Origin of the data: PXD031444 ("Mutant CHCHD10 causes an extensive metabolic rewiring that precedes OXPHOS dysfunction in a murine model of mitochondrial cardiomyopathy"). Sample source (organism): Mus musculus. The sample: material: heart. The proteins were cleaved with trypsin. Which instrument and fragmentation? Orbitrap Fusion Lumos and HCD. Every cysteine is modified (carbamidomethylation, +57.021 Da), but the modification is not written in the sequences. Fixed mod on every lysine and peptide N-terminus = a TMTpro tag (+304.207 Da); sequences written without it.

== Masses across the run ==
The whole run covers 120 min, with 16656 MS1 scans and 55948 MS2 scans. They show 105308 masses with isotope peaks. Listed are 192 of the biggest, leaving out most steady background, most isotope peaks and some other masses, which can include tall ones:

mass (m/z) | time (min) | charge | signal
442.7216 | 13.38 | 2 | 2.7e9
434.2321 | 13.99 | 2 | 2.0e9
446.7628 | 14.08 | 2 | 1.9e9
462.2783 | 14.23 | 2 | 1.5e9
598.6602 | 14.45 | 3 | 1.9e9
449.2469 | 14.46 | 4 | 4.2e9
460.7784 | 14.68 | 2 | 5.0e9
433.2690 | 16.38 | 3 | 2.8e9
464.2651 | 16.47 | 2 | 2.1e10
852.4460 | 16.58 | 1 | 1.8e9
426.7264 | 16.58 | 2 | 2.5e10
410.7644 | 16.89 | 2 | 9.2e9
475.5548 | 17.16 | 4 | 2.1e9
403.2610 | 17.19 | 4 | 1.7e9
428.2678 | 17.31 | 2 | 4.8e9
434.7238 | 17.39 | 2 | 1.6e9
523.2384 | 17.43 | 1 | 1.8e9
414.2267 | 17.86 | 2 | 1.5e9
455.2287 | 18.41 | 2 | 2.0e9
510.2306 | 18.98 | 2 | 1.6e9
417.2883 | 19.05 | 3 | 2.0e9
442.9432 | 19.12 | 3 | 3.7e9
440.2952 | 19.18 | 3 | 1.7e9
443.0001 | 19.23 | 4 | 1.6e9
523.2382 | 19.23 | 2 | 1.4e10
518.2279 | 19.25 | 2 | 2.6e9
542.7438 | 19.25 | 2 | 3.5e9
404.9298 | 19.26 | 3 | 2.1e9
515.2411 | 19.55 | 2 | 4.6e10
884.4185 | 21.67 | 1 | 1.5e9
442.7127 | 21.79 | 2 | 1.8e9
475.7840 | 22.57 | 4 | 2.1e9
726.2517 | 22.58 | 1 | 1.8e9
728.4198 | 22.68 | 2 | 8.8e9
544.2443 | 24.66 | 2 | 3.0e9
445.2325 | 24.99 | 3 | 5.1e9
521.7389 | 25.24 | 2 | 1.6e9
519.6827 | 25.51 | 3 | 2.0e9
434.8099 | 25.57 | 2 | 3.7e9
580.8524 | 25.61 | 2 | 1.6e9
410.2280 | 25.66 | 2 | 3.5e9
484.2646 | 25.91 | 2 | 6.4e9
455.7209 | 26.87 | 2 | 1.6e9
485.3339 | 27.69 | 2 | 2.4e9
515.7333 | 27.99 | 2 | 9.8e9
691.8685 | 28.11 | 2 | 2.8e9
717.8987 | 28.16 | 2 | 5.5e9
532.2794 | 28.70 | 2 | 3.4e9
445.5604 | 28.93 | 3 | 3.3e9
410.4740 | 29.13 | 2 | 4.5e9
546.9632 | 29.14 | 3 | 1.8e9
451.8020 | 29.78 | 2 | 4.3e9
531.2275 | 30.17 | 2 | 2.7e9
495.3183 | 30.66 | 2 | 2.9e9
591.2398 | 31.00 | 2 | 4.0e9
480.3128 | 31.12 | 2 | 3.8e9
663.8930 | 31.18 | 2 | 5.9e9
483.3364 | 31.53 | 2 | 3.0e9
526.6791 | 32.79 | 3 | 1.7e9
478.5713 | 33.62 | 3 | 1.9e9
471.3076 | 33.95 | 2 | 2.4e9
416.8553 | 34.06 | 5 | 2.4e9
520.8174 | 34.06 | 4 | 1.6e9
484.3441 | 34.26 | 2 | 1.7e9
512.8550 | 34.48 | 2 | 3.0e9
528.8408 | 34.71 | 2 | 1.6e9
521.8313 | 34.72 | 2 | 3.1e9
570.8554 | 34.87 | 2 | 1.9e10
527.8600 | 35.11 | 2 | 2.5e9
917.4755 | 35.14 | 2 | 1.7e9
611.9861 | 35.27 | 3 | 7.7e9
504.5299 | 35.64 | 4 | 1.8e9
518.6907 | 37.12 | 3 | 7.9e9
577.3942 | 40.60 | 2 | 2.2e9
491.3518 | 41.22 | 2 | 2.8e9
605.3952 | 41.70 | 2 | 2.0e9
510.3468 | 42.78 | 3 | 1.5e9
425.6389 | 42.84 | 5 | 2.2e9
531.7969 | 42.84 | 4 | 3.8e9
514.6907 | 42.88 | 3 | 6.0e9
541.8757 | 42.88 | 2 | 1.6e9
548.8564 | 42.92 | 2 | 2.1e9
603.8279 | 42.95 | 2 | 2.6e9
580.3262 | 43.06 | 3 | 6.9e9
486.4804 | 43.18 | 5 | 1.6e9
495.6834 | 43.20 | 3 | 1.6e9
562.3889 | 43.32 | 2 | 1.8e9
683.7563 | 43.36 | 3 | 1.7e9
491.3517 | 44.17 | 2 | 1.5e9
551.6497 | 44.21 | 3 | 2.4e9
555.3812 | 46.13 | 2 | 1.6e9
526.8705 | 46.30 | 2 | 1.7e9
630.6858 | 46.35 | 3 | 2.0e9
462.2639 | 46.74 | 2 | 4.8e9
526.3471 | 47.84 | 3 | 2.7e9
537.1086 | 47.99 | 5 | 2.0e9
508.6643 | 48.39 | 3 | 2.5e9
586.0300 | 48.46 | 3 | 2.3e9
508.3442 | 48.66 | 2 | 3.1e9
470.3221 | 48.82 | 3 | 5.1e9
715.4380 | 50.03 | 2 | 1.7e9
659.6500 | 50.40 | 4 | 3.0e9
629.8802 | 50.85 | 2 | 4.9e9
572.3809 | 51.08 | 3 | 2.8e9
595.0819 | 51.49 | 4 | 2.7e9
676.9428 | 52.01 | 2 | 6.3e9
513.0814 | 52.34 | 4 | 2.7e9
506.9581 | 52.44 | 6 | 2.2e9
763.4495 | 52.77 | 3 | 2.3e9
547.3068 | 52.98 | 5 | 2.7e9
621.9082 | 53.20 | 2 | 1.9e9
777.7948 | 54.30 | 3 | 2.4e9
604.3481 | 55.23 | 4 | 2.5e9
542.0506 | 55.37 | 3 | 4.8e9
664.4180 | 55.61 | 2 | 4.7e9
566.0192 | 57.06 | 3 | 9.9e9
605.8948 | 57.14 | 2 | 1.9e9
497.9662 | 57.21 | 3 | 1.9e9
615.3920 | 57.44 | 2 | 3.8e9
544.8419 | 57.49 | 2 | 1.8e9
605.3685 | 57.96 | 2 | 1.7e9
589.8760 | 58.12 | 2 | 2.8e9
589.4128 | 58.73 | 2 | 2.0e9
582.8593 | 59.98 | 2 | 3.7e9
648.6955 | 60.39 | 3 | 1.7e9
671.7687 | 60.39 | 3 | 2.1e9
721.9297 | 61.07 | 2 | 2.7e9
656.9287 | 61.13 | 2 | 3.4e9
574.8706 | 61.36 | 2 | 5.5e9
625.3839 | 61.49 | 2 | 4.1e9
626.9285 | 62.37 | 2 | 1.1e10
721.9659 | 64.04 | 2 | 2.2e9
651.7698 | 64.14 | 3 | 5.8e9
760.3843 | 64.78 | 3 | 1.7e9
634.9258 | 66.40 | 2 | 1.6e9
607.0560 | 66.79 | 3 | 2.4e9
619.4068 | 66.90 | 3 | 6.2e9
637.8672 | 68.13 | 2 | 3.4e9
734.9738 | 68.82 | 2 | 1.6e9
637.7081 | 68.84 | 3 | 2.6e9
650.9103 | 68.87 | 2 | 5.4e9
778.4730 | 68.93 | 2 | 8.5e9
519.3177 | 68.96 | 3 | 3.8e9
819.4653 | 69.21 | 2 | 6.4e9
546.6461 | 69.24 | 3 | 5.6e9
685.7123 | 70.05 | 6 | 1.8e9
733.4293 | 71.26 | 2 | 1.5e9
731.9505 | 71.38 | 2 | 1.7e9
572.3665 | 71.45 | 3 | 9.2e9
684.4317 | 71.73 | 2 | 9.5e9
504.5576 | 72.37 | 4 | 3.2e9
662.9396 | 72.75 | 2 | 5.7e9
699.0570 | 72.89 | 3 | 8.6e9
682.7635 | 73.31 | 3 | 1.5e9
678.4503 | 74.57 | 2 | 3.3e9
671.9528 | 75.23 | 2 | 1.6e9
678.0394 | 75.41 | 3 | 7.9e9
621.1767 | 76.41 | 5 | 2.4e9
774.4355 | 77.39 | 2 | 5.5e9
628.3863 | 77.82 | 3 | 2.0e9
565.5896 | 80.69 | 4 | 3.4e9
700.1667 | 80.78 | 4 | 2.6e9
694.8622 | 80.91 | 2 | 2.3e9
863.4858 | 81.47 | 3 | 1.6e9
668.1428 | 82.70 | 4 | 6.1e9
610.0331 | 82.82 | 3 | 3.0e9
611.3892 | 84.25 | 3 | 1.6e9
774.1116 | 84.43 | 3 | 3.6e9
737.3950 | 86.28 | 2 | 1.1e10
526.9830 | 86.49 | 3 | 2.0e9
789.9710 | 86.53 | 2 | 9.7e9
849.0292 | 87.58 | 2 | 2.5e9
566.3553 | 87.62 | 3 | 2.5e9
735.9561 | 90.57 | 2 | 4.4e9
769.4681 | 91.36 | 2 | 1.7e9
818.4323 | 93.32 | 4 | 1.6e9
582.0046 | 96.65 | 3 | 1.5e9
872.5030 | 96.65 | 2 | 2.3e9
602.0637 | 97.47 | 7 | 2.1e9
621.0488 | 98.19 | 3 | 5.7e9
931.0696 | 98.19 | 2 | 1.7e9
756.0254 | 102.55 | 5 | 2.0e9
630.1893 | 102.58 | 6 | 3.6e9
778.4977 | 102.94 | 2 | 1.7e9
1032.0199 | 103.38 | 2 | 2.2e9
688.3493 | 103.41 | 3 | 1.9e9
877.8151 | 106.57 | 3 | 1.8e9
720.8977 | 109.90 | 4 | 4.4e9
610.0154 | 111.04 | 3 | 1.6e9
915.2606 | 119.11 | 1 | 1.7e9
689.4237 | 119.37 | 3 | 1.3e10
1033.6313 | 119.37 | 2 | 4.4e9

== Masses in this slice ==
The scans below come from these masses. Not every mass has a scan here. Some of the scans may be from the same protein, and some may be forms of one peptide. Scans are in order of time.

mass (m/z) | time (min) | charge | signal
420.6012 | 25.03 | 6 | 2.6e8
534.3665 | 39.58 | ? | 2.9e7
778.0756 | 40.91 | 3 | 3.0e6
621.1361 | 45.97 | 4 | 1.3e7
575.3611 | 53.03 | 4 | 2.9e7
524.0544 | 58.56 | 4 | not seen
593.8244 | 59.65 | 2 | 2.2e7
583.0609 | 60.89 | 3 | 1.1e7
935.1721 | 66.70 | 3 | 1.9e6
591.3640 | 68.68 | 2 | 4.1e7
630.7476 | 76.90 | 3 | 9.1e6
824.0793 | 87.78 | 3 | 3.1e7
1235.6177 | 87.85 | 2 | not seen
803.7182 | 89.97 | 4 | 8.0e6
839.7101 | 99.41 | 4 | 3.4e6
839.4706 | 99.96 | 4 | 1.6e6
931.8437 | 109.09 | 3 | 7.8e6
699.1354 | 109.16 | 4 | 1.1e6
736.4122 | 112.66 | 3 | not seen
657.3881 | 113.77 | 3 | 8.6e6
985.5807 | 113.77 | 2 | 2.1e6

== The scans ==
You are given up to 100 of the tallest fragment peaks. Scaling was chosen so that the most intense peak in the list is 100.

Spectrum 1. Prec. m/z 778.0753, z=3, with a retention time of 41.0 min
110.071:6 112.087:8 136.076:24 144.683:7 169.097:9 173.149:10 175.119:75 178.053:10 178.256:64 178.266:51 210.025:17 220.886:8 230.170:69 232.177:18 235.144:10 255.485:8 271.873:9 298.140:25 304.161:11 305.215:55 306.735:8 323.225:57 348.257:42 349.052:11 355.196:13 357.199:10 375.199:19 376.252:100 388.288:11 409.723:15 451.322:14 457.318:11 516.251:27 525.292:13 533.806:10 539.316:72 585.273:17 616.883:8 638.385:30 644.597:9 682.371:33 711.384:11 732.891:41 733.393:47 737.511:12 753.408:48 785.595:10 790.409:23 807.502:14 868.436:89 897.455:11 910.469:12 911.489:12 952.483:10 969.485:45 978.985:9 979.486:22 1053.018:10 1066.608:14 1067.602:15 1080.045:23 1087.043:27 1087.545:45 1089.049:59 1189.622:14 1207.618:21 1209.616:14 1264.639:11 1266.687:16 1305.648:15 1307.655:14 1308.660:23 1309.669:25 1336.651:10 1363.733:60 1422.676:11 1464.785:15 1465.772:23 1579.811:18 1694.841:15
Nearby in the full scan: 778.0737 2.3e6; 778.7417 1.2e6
Assigned peaks: {"175.119": "y1", "304.161": "y2", "375.199": "y3", "807.502": "y4", "1066.608": "y6", "533.806": "y6²⁺", "1266.687": "y8", "1363.733": "y9", "682.371": "y9²⁺", "1464.785": "y10", "732.891": "y10²⁺", "1579.811": "y11", "790.409": "y11²⁺", "1694.841": "y12", "897.455": "y13²⁺", "978.985": "y14²⁺", "376.252": "b1", "539.316": "b2", "638.385": "b3", "753.408": "b4", "868.436": "b5", "969.485": "b6", "525.292": "y6-NH3²⁺", "348.257": "a1", "169.097": "PA internal", "298.140": "PAE internal", "112.087": "imm(R-NH3)", "136.076": "imm(Y)", "305.215": "whole tag", "733.393": "y10²⁺ 13C", "979.486": "y14²⁺ 13C", "1067.602": "y6 13C"}
Candidate: AYVDDTPAEQMKAER [confident]
From: Bifunctional glutamate/proline--tRNA ligase (Eprs1, Q8CGC7)

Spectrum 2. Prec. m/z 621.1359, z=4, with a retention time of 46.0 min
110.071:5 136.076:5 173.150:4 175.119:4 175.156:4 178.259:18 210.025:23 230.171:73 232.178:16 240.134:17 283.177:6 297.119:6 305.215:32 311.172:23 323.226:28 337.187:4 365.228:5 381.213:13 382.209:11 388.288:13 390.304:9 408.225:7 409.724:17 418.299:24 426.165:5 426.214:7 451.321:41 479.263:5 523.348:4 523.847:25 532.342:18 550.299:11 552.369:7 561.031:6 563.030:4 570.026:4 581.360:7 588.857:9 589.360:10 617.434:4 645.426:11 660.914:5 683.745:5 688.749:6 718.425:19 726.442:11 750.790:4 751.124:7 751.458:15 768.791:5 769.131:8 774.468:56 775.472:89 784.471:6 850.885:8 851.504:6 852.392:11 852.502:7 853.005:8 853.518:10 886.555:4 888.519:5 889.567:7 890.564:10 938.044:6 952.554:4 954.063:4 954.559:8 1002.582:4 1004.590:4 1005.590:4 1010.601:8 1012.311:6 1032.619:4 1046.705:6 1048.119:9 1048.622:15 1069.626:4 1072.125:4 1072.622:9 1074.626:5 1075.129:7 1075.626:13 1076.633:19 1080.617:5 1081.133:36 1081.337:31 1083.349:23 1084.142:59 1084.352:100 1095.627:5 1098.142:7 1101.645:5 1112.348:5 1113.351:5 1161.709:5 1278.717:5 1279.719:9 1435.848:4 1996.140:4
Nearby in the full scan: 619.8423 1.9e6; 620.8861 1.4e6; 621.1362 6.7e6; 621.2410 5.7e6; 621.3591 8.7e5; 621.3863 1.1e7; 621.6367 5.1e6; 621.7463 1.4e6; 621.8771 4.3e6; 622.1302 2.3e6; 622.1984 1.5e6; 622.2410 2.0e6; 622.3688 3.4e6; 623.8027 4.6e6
Assigned peaks: {"451.321": "y1", "523.847": "y3²⁺", "1161.709": "y4", "581.360": "y4²⁺", "570.026": "y6³⁺", "1032.619": "y9²⁺", "688.749": "y9³⁺", "418.299": "b1", "532.342": "b2", "645.426": "b3", "774.468": "b4", "888.519": "b5", "660.914": "b6²⁺", "1435.848": "b7", "718.425": "b7²⁺", "390.304": "a1", "617.434": "a3", "136.076": "imm(Y)", "305.215": "whole tag"}
Candidate: LNLENKDYKK [confident]
From: Bifunctional glutamate/proline--tRNA ligase (Eprs1, Q8CGC7)

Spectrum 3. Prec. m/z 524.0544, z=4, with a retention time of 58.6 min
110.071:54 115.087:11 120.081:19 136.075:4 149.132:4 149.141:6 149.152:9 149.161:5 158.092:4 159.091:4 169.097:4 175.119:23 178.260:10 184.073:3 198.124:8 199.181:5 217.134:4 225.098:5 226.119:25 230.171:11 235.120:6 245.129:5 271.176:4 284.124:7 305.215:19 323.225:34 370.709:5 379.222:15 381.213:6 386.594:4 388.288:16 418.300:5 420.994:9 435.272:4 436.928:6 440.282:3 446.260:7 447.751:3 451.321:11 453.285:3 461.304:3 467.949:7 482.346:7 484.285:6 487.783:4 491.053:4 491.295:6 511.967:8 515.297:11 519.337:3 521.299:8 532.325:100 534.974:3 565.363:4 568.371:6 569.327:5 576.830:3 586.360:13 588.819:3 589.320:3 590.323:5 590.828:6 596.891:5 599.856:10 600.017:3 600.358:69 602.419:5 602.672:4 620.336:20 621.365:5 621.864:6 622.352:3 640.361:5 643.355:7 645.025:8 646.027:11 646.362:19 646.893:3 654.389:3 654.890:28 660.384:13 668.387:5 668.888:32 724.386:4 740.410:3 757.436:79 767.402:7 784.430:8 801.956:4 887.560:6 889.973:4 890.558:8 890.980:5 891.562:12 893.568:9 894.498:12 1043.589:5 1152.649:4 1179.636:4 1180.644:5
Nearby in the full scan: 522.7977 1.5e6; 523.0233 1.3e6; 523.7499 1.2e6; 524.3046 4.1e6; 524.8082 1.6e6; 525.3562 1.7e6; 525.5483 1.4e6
Assigned peaks: {"175.119": "y1", "435.272": "y3", "532.325": "y4", "660.384": "y5", "757.436": "y6", "379.222": "y6²⁺", "894.498": "y7", "447.751": "y7²⁺", "801.956": "y10²⁺", "534.974": "y10³⁺", "491.295": "b1", "620.336": "b2", "767.402": "b3", "600.358": "b4²⁺", "668.888": "b5²⁺", "446.260": "b5³⁺", "521.299": "b7³⁺", "602.672": "b9³⁺", "640.361": "b10³⁺", "158.092": "y1-NH3", "271.176": "y2-NH3", "515.297": "y4-NH3", "643.355": "y5-NH3", "740.410": "y6-NH3", "370.709": "y6-NH3²⁺", "198.124": "PQ-CO internal", "217.134": "PF-CO internal", "226.119": "PQ internal", "235.120": "HP internal", "245.129": "PF internal", "110.071": "imm(H)", "120.081": "imm(F)", "159.091": "imm(W)", "305.215": "whole tag"}
Candidate: WEFKHPQPFLR [confident]
From: Bifunctional glutamate/proline--tRNA ligase (Eprs1, Q8CGC7)

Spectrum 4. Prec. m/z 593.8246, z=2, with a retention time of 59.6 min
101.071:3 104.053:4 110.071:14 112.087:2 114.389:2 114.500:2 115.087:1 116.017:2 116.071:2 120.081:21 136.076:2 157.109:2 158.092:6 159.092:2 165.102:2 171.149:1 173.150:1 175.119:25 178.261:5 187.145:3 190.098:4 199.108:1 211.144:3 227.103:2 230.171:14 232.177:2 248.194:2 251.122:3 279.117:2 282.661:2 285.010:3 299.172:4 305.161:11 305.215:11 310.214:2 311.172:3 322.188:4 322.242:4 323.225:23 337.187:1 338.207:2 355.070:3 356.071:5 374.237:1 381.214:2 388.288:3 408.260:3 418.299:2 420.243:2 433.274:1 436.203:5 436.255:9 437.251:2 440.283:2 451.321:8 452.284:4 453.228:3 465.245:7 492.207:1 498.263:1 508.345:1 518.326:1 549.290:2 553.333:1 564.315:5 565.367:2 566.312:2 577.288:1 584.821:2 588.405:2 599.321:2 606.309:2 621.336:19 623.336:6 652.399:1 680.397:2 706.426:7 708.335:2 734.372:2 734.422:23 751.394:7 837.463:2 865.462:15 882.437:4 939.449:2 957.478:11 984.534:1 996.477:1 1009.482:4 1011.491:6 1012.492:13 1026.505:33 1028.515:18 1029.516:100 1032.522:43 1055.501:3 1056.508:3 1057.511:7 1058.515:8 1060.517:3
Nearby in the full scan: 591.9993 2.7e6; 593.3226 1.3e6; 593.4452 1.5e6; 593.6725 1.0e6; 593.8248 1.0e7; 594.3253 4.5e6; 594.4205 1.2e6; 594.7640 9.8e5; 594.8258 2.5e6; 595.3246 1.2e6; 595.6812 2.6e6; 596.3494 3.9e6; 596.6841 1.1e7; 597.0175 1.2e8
Assigned peaks: {"175.119": "y1", "322.188": "y2", "453.228": "y3", "566.312": "y4", "623.336": "y5", "751.394": "y6", "436.255": "b1", "564.315": "b2", "621.336": "b3", "734.422": "b4", "865.462": "b5", "157.109": "y1-H2O", "158.092": "y1-NH3", "305.161": "y2-NH3", "436.203": "y3-NH3", "549.290": "y4-NH3", "606.309": "y5-NH3", "734.372": "y6-NH3", "408.260": "a1", "706.426": "a4", "837.463": "a5", "584.821": "p-H2O²⁺", "299.172": "QGL internal", "101.071": "imm(Q)", "104.053": "imm(M)", "112.087": "imm(R-NH3)", "120.081": "imm(F)", "305.215": "whole tag"}
Candidate: MQGLMFR [confident]
From: Protein FAM136A (Fam136a, Q9CR98)

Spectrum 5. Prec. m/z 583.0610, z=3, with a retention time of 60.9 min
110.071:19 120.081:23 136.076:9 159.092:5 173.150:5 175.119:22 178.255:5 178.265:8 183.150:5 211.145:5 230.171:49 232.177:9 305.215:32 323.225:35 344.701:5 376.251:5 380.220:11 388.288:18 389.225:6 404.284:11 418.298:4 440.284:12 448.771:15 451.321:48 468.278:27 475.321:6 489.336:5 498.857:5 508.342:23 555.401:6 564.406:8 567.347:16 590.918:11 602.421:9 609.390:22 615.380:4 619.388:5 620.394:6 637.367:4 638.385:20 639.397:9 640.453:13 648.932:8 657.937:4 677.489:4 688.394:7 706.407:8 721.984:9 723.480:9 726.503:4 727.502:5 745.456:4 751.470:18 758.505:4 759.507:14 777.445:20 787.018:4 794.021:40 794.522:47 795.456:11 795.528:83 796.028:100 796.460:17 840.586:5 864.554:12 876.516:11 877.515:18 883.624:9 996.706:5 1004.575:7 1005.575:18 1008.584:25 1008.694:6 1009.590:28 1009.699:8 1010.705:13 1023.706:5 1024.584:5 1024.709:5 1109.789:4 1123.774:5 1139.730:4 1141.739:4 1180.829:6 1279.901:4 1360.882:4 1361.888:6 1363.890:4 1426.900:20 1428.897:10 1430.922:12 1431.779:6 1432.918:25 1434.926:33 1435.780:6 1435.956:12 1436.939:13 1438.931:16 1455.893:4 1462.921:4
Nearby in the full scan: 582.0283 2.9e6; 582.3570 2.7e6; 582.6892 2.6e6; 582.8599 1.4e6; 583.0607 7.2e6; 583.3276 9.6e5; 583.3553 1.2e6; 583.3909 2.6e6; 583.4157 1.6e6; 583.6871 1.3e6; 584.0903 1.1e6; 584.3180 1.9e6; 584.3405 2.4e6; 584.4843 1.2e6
Assigned peaks: {"451.321": "y1", "883.624": "y2", "996.706": "y3", "498.857": "y3²⁺", "1109.789": "y4", "555.401": "y4²⁺", "1180.829": "y5", "590.918": "y5²⁺", "1279.901": "y6", "640.453": "y6²⁺", "468.278": "b1", "567.347": "b2", "638.385": "b3", "751.470": "b4", "864.554": "b5", "648.932": "b6²⁺", "440.284": "a1", "136.076": "imm(Y)", "305.215": "whole tag"}
Candidate: YVALLKK [confident]
From: Bifunctional glutamate/proline--tRNA ligase (Eprs1, Q8CGC7)

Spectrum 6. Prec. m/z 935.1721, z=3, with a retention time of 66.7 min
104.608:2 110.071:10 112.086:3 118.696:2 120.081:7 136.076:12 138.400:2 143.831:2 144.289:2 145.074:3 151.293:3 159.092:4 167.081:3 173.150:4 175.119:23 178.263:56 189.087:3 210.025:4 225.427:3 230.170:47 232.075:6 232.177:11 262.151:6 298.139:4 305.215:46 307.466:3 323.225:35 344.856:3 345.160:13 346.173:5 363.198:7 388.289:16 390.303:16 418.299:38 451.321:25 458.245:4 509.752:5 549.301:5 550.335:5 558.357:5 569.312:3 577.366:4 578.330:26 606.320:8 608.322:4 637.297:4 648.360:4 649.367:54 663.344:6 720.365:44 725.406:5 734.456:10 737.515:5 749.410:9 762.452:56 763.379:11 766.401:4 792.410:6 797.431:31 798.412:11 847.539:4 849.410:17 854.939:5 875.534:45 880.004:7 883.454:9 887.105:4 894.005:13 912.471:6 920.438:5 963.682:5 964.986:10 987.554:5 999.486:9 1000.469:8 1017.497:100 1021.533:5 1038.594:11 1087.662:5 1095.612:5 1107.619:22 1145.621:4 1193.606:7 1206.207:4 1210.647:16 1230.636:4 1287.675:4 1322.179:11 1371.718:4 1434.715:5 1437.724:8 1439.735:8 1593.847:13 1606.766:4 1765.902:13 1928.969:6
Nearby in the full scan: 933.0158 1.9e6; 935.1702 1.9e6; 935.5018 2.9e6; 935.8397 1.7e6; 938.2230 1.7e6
Assigned peaks: {"175.119": "y1", "262.151": "y2", "363.198": "y3", "549.301": "y5", "606.320": "y6", "663.344": "y7", "720.365": "y8", "849.410": "y9", "920.438": "y10", "1017.497": "y11", "725.406": "y12²⁺", "1593.847": "y14", "797.431": "y14²⁺", "854.939": "y15²⁺", "1765.902": "y16", "883.454": "y16²⁺", "1928.969": "y17", "964.986": "y17²⁺", "1021.533": "y18²⁺", "1193.606": "y21²⁺", "418.299": "b1", "578.330": "b2", "649.367": "b3", "762.452": "b4", "875.534": "b5", "1038.594": "b6", "1095.612": "b7", "1210.647": "b8", "894.005": "b11²⁺", "346.173": "y3-NH3", "999.486": "y11-H2O", "1000.469": "y11-NH3", "390.303": "a1", "550.335": "a2", "734.456": "a4", "847.539": "a5", "189.087": "TS internal", "232.075": "CA internal", "298.139": "PAE internal", "345.160": "CAL internal", "458.245": "CALL internal", "577.366": "SGK internal", "112.086": "imm(R-NH3)", "136.076": "imm(Y)", "305.215": "whole tag"}
Candidate: LCALLYGDSGKPAEGGGSVTSR [confident]
From: Glutamate decarboxylase 2 (Gad2, P48320)

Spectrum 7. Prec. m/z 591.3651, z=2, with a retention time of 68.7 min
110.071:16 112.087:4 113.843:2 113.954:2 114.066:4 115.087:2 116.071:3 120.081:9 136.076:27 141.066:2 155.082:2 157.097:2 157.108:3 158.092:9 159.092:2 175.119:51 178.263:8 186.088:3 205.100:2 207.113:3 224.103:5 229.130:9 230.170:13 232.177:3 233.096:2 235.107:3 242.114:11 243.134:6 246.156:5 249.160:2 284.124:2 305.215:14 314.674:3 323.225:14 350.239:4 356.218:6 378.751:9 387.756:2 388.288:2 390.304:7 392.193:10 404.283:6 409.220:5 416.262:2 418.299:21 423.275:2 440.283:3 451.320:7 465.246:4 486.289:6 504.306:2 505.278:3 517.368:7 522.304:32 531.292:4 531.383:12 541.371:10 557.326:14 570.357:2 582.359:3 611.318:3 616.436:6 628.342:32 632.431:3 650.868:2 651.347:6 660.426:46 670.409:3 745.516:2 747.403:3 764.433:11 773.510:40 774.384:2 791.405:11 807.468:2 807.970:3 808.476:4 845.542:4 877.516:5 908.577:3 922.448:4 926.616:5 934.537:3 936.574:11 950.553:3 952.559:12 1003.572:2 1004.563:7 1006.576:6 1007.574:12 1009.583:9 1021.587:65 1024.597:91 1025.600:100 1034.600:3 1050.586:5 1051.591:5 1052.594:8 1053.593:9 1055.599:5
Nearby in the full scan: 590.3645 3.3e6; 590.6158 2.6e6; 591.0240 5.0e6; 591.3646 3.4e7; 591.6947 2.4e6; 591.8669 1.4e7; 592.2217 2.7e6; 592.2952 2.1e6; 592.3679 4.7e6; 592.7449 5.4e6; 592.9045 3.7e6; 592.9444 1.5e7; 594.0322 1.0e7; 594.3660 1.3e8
Assigned peaks: {"175.119": "y1", "246.156": "y2", "409.220": "y3", "522.304": "y4", "651.347": "y5", "764.433": "y6", "418.299": "b1", "531.383": "b2", "660.426": "b3", "773.510": "b4", "936.574": "b5", "157.108": "y1-H2O", "158.092": "y1-NH3", "229.130": "y2-NH3", "392.193": "y3-NH3", "505.278": "y4-NH3", "747.403": "y6-NH3", "390.304": "a1", "632.431": "a3", "745.516": "a4", "908.577": "a5", "582.359": "p-H2O²⁺", "356.218": "LEL internal", "112.087": "imm(R-NH3)", "136.076": "imm(Y)", "305.215": "whole tag"}
Candidate: ILELYAR [tentative] / LLELYAR [doubtful]
I/L variants: identical fragment masses.
From: Bifunctional glutamate/proline--tRNA ligase (Eprs1, Q8CGC7) (or a close relative)

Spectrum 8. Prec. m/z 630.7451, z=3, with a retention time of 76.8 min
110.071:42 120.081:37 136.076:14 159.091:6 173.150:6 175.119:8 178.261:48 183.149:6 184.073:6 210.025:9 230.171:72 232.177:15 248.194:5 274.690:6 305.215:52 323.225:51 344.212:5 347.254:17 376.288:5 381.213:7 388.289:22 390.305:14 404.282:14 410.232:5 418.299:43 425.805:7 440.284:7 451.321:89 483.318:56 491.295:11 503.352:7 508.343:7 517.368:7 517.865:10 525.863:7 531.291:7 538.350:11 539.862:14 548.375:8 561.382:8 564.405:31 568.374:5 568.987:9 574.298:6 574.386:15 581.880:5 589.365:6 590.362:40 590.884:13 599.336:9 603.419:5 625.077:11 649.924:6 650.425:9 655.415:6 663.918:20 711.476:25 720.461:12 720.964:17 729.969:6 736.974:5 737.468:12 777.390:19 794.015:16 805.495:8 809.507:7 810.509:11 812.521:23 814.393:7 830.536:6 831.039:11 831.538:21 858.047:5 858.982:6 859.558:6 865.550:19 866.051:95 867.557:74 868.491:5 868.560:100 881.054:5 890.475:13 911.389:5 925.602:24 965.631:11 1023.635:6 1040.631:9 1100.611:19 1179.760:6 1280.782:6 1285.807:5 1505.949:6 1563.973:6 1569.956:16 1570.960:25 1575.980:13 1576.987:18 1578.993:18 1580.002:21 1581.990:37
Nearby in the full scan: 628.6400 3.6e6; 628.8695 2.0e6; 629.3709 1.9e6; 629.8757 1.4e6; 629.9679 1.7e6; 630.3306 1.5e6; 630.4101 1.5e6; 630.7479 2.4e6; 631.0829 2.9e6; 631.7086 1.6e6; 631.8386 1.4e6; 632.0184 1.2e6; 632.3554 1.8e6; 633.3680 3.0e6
Assigned peaks: {"451.321": "y1", "564.405": "y2", "711.476": "y3", "812.521": "y4", "925.602": "y5", "1040.631": "y6", "736.974": "y7²⁺", "418.299": "b1", "425.805": "b2²⁺", "965.631": "b3", "483.318": "b3²⁺", "539.862": "b4²⁺", "1179.760": "b5", "663.918": "b6²⁺", "720.461": "b7²⁺", "390.305": "a1", "625.077": "p-NH3³⁺", "120.081": "imm(F)", "305.215": "whole tag", "720.964": "b7²⁺ 13C"}
Candidate: LKDLTFLK [confident]
From: Predicted gene, 58354 (Gm58354, A0AAQ4VMW9)

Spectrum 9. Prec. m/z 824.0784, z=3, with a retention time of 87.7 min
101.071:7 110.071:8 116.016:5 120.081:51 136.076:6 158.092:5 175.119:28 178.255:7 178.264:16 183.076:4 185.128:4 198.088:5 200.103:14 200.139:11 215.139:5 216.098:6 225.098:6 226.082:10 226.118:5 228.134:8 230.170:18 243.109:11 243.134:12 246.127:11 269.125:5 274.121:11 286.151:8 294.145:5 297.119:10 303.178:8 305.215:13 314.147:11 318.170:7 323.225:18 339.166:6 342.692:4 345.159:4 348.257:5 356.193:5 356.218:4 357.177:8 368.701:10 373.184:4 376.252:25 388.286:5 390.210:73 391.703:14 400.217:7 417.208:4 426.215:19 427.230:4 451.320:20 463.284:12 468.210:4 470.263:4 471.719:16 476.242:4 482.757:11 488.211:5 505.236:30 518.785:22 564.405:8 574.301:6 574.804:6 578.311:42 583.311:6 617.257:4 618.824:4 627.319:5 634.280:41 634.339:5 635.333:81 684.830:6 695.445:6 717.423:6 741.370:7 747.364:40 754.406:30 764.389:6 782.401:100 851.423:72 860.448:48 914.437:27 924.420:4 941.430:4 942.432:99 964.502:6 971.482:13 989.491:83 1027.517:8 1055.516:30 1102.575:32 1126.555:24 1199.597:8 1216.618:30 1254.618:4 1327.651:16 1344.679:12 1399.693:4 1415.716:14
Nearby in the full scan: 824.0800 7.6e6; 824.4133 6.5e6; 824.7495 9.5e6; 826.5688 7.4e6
Assigned peaks: {"175.119": "y1", "303.178": "y2", "390.210": "y3", "505.236": "y4", "634.280": "y5", "747.364": "y6", "860.448": "y7", "989.491": "y8", "1102.575": "y9", "1216.618": "y10", "1344.679": "y11", "1415.716": "y12", "376.252": "b1", "463.284": "b2", "578.311": "b3", "635.333": "b4", "782.401": "b5", "942.432": "b6", "1055.516": "b7", "1126.555": "b8", "1254.618": "b9", "158.092": "y1-NH3", "286.151": "y2-NH3", "373.184": "y3-NH3", "488.211": "y4-NH3", "617.257": "y5-NH3", "971.482": "y8-H2O", "1199.597": "y10-NH3", "1327.651": "y11-NH3", "764.389": "b5-H2O", "924.420": "b6-H2O", "348.257": "a1", "754.406": "a5", "914.437": "a6", "1027.517": "a7", "185.128": "IA internal", "198.088": "SQ-H2O internal", "200.103": "AQ internal", "200.139": "NI-CO internal", "215.139": "IE-CO internal", "216.098": "SQ internal", "228.134": "NI internal", "243.109": "QN internal", "243.134": "IE internal", "246.127": "CI-CO internal", "274.121": "CI internal", "314.147": "AQN internal", "339.166": "NIE-H2O internal", "345.159": "CIA internal", "356.193": "QNI internal", "356.218": "IEL internal", "357.177": "NIE internal", "427.230": "IAQN internal", "470.263": "NIEL internal", "101.071": "imm(Q)", "120.081": "imm(F)", "305.215": "whole tag"}
Candidate: ASDGFCIAQNIELIEDSQR [confident]
From: Lymphocyte antigen 6C1 (Ly6c1, P0CW02) (or a close relative)

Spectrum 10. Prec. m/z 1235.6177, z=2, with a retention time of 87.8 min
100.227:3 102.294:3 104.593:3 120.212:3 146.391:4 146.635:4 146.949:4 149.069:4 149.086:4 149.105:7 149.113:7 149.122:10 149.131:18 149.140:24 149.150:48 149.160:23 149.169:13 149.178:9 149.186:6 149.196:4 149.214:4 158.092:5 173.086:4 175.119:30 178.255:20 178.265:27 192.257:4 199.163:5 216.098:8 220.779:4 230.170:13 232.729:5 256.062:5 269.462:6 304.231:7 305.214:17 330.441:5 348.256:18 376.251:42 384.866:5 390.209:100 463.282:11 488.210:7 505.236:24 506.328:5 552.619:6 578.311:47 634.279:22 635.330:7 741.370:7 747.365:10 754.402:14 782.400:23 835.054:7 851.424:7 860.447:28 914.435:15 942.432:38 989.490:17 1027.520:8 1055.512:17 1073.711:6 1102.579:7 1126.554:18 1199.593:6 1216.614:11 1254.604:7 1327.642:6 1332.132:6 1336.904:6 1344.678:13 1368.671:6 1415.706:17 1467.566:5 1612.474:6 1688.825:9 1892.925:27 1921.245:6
The same neutral mass as scan 9, at another charge and at about the same time. Recurring here: that scan's y5, y6, y7, y8, y9, y10, y11 and y12.
Assigned peaks: {"175.119": "y1", "390.209": "y3", "505.236": "y4", "634.279": "y5", "747.365": "y6", "860.447": "y7", "989.490": "y8", "1102.579": "y9", "1216.614": "y10", "1344.678": "y11", "1415.706": "y12", "1688.825": "y14", "1892.925": "y16", "376.251": "b1", "463.282": "b2", "578.311": "b3", "635.330": "b4", "782.400": "b5", "942.432": "b6", "1055.512": "b7", "1126.554": "b8", "1254.604": "b9", "1368.671": "b10", "158.092": "y1-NH3", "488.210": "y4-NH3", "1199.593": "y10-NH3", "1327.642": "y11-NH3", "348.256": "a1", "754.402": "a5", "914.435": "a6", "1027.520": "a7", "216.098": "SQ internal", "305.214": "whole tag"}
Candidate: ASDGFCIAQNIELIEDSQR [confident]
From: Lymphocyte antigen 6C1 (Ly6c1, P0CW02) (or a close relative)

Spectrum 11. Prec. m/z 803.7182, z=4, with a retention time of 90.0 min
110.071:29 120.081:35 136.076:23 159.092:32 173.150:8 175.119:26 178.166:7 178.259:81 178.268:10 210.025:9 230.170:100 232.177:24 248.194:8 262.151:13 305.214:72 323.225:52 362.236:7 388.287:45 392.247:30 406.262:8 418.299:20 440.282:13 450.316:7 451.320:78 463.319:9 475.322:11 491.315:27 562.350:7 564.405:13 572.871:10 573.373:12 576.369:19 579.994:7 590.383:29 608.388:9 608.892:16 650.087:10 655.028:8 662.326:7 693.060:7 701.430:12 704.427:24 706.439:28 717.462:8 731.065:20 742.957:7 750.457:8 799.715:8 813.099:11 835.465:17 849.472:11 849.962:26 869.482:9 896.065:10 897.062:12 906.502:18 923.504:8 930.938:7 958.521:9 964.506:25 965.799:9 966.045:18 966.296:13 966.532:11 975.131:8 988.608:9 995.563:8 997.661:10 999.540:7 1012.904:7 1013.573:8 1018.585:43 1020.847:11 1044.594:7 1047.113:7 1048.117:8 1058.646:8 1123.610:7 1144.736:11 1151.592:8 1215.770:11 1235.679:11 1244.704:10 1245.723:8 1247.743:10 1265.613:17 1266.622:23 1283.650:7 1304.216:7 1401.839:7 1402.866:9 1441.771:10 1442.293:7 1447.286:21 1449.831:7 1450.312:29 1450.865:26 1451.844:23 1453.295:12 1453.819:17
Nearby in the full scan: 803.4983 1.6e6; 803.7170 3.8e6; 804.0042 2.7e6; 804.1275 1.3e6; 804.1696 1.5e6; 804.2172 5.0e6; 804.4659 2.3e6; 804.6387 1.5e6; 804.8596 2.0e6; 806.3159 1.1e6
Assigned peaks: {"451.320": "y1", "997.661": "y3", "1144.736": "y4", "572.871": "y4²⁺", "1215.770": "y5", "608.388": "y5²⁺", "1401.839": "y6", "701.430": "y6²⁺", "392.247": "b1", "491.315": "b2", "590.383": "b3", "704.427": "b4", "835.465": "b5", "964.506": "b6", "1265.613": "b8", "849.472": "b9²⁺", "1245.723": "y12-H2O²⁺", "463.319": "a2", "120.081": "imm(F)", "159.092": "imm(W)", "305.214": "whole tag", "573.373": "y4²⁺ 13C", "1266.622": "b8 13C"}
Candidate: SVVNMEWDKIWAFNKK [confident]
From: Bifunctional glutamate/proline--tRNA ligase (Eprs1, Q8CGC7)

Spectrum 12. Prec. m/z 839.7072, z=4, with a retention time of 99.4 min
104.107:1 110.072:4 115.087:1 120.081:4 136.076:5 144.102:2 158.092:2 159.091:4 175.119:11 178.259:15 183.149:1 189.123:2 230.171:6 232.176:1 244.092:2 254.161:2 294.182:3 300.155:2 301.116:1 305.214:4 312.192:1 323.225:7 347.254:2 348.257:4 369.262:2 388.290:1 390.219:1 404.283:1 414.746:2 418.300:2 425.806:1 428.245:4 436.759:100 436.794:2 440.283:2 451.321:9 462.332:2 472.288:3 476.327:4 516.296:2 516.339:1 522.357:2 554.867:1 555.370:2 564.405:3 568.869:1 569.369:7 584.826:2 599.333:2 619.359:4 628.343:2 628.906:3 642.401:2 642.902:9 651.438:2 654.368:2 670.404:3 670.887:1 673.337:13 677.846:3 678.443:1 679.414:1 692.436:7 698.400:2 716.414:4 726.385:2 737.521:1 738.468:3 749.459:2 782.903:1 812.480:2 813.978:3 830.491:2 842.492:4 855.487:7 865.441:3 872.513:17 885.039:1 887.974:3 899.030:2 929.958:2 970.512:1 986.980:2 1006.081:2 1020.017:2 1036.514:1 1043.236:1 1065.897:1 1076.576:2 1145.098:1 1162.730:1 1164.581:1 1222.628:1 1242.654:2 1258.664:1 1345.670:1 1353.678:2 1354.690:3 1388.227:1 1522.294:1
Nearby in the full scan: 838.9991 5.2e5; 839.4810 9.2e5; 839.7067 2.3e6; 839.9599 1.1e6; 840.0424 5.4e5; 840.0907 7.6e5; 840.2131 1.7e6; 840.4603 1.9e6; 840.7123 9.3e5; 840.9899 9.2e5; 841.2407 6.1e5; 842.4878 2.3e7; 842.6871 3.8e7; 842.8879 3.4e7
Assigned peaks: {"175.119": "y1", "472.288": "y4", "619.359": "y5", "872.513": "y7", "436.759": "y7²⁺", "1345.670": "y11", "673.337": "y11²⁺", "865.441": "y15²⁺", "929.958": "y16²⁺", "986.980": "y17²⁺", "1036.514": "y18²⁺", "737.521": "b1", "369.262": "b1²⁺", "425.806": "b2²⁺", "476.327": "b3²⁺", "569.369": "b4²⁺", "642.902": "b5²⁺", "692.436": "b6²⁺", "749.459": "b7²⁺", "813.978": "b8²⁺", "842.492": "b9²⁺", "899.030": "b10²⁺", "1006.081": "b12²⁺", "1242.654": "b16²⁺", "158.092": "y1-NH3", "855.487": "y7-NH3", "428.245": "y7-NH3²⁺", "970.512": "y8-NH3", "244.092": "NE internal", "254.161": "PR internal", "300.155": "EGL internal", "301.116": "NEG internal", "599.333": "PRFPT internal", "698.400": "PRFPTV internal", "120.081": "imm(F)", "159.091": "imm(W)", "305.214": "whole tag"}
Candidate: KLTWFVNEGLVDGWDDPRFPTVR [confident]
From: Bifunctional glutamate/proline--tRNA ligase (Eprs1, Q8CGC7)

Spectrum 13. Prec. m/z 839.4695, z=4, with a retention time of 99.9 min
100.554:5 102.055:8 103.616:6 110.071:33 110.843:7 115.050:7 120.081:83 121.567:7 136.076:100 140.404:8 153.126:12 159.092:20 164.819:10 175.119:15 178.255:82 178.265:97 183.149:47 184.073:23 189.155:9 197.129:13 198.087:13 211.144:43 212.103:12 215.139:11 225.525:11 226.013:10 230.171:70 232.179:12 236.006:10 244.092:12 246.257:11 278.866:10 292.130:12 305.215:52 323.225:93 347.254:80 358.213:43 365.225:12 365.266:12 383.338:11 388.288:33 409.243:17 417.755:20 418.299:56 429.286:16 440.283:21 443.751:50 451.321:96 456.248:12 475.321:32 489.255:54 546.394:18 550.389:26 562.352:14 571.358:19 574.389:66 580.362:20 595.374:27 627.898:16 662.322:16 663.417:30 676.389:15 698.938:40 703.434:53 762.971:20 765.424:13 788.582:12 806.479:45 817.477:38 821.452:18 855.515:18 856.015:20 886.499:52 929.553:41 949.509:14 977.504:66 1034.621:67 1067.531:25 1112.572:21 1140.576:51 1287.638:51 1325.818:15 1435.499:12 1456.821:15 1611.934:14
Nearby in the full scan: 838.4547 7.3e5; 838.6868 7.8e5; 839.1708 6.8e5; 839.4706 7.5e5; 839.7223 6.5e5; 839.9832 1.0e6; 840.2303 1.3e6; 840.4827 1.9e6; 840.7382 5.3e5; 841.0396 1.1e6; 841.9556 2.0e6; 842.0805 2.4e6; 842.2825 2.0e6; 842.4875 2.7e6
Assigned peaks: {"451.321": "y1", "580.362": "y2", "571.358": "y4²⁺", "627.898": "y5²⁺", "1325.818": "y6", "663.417": "y6²⁺", "698.938": "y7²⁺", "762.971": "y8²⁺", "806.479": "y9²⁺", "856.015": "y10²⁺", "929.553": "y11²⁺", "1034.621": "y13²⁺", "418.299": "b1", "475.321": "b2", "574.389": "b3", "703.434": "b4", "817.477": "b5", "977.504": "b6", "1140.576": "b7", "1287.638": "b8", "562.352": "y2-H2O", "546.394": "a3", "949.509": "a6", "1112.572": "a7", "183.149": "PI-CO internal", "211.144": "PI internal", "244.092": "EN internal", "358.213": "FPI internal", "102.055": "imm(E)", "120.081": "imm(F)", "136.076": "imm(Y)", "305.215": "whole tag"}
Candidate: LGVENCYFPIFVSQAALEKEK [confident]
From: Bifunctional glutamate/proline--tRNA ligase (Eprs1, Q8CGC7)

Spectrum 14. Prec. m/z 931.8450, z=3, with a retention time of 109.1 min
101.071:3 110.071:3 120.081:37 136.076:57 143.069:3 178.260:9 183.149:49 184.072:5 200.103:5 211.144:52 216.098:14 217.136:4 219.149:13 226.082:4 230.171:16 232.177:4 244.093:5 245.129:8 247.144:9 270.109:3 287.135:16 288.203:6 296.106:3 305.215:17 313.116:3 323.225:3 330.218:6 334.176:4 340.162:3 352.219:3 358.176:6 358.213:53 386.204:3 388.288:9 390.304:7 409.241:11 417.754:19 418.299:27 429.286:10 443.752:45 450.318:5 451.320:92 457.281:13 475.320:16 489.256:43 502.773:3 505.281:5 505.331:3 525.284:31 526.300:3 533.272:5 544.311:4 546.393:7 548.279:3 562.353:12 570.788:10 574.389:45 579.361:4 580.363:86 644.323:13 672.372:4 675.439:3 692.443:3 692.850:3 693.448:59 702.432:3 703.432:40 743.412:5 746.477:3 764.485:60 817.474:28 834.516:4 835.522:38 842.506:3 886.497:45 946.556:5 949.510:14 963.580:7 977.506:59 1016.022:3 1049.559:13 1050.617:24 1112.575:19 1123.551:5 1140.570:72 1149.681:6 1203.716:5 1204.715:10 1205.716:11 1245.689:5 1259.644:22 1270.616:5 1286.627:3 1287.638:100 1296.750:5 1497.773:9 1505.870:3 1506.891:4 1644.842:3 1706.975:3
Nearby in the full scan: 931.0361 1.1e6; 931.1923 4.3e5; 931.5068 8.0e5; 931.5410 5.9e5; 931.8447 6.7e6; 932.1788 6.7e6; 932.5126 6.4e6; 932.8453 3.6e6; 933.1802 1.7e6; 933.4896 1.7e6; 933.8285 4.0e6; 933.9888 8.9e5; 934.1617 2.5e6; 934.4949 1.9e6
Against scan 13, the neutral mass is about 561.34 Da lighter. The peaks in common include scan 13's b3, b4, b5, b6, b7, b8, y1 and y2. Moved by the same mass: scan 13's y6 to 764.485 (y4 here).
Assigned peaks: {"451.320": "y1", "580.363": "y2", "693.448": "y3", "764.485": "y4", "835.522": "y5", "963.580": "y6", "1050.617": "y7", "1149.681": "y8", "1296.750": "y9", "1506.891": "y11", "418.299": "b1", "475.320": "b2", "574.389": "b3", "703.432": "b4", "817.474": "b5", "977.506": "b6", "1140.570": "b7", "1287.638": "b8", "1497.773": "b10", "1644.842": "b11", "562.353": "y2-H2O", "675.439": "y3-H2O", "746.477": "y4-H2O", "946.556": "y6-NH3", "1123.551": "b7-NH3", "1270.616": "b8-NH3", "390.304": "a1", "546.393": "a3", "949.510": "a6", "1112.575": "a7", "1259.644": "a8", "183.149": "PI-CO internal", "200.103": "QA internal", "211.144": "PI internal", "216.098": "SQ internal", "219.149": "FV-CO internal", "226.082": "EN-H2O internal", "244.093": "EN internal", "245.129": "FP internal", "247.144": "FV internal", "287.135": "SQA internal", "334.176": "FVS internal", "358.176": "SQAA internal", "358.213": "FPI internal", "386.204": "VSQA internal", "457.281": "PIFV internal", "505.281": "FPIF internal", "544.311": "PIFVS internal", "672.372": "PIFVSQ internal", "101.071": "imm(Q)", "120.081": "imm(F)", "136.076": "imm(Y)", "305.215": "whole tag"}
Candidate: LGVENCYFPIFVSQAALEK [confident]
From: Bifunctional glutamate/proline--tRNA ligase (Eprs1, Q8CGC7)

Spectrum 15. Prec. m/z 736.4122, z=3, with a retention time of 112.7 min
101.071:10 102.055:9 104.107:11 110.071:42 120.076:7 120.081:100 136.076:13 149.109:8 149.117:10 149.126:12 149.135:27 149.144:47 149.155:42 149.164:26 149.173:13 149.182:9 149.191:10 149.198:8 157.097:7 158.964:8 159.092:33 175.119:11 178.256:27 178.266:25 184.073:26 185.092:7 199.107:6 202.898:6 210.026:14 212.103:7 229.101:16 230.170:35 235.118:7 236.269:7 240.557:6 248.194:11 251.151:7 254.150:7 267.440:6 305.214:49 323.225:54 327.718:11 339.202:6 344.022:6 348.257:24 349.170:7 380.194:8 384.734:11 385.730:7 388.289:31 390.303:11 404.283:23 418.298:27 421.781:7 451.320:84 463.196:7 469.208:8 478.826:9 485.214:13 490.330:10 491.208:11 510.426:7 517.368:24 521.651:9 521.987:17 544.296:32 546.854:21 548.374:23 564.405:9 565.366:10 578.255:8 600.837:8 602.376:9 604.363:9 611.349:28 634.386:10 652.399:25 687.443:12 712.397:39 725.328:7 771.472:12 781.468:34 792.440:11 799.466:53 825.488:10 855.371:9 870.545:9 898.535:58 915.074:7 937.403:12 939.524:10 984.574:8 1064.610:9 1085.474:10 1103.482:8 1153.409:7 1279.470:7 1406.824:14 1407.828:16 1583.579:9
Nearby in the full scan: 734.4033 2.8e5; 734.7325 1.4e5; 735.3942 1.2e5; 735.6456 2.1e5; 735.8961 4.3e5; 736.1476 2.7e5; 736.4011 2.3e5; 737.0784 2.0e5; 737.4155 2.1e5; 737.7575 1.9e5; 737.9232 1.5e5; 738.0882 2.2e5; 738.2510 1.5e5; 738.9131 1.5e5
Assigned peaks: {"451.320": "y1", "611.349": "y2", "712.397": "y3", "825.488": "y4", "939.524": "y5", "418.298": "b1", "565.366": "b2", "652.399": "b3", "799.466": "b4", "898.535": "b5", "634.386": "b3-H2O", "1064.610": "b7-H2O", "390.303": "a1", "771.472": "a4", "870.545": "a5", "485.214": "PSWN internal", "120.081": "imm(F)", "159.092": "imm(W)", "305.214": "whole tag"}
Candidate: LFSFVPSWNLTCK [confident]
From: Apoptosis-associated speck-like protein containing a CARD (Pycard, Q9EPB4)

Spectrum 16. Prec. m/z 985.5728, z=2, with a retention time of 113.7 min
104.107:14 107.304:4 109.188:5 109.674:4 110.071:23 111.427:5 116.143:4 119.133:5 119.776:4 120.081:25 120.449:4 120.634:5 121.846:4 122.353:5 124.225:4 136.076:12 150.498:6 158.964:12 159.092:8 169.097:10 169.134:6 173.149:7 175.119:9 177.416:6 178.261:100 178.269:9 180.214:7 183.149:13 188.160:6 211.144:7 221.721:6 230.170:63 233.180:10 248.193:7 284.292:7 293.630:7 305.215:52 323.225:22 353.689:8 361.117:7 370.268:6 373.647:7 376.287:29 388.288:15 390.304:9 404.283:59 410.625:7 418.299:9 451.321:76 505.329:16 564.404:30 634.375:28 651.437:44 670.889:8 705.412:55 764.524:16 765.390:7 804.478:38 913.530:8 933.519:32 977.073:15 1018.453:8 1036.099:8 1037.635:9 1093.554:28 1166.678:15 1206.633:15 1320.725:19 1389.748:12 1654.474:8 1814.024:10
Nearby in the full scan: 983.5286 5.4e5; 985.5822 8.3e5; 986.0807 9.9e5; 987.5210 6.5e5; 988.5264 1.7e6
Assigned peaks: {"451.321": "y1", "564.404": "y2", "651.437": "y3", "764.524": "y4", "1037.635": "y6", "1166.678": "y7", "404.283": "b1", "505.329": "b2", "634.375": "b3", "705.412": "b4", "804.478": "b5", "933.519": "b6", "1093.554": "b7", "1206.633": "b8", "376.287": "a1", "977.073": "p-NH3²⁺", "305.215": "whole tag"}
Candidate: VTEAVECLLSLK [fairly confident]
From: Bifunctional glutamate/proline--tRNA ligase (Eprs1, Q8CGC7)

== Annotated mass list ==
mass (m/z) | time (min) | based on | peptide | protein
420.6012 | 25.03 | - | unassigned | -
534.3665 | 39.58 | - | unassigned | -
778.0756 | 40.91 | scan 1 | AYVDDTPAEQMKAER | Eprs1
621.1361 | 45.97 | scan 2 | LNLENKDYKK | Eprs1
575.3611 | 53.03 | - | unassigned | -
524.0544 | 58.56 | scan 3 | WEFKHPQPFLR | Eprs1
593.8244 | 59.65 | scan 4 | MQGLMFR | Fam136a
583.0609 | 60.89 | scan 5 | YVALLKK | Eprs1
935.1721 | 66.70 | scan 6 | LCALLYGDSGKPAEGGGSVTSR | Gad2
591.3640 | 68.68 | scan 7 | ILELYAR (I or L uncertain) | Eprs1 (or a close relative)
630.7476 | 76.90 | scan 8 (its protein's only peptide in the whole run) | LKDLTFLK | Predicted gene, 58354 (A0AAQ4VMW9) (rests on one peptide)
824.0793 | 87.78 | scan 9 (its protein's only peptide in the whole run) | ASDGFCIAQNIELIEDSQR | Ly6c1 (or a close relative) (rests on one peptide)
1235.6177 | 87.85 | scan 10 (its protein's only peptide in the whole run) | ASDGFCIAQNIELIEDSQR | Ly6c1 (or a close relative) (rests on one peptide)
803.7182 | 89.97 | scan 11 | SVVNMEWDKIWAFNKK | Eprs1
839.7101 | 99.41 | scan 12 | KLTWFVNEGLVDGWDDPRFPTVR | Eprs1
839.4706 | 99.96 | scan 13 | LGVENCYFPIFVSQAALEKEK | Eprs1
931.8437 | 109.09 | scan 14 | LGVENCYFPIFVSQAALEK | Eprs1
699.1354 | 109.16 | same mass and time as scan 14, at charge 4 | LGVENCYFPIFVSQAALEK | Eprs1
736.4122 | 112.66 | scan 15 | LFSFVPSWNLTCK | Pycard
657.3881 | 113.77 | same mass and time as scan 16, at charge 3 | VTEAVECLLSLK | Eprs1
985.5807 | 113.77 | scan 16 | VTEAVECLLSLK | Eprs1

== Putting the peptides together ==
- Scans 1, 2, 3, 5, 7, 11, 12, 13, 14 and 16: 10 peptides of Bifunctional glutamate/proline--tRNA ligase (Eprs1, Q8CGC7). These scans cover residues 289-303, 437-459, 483-498, 507-513, 594-603, 850-861, 1071-1091, 1153-1163 and 1189-1195 of its 1512 residues. 1 of the peptides could also come from a close relative.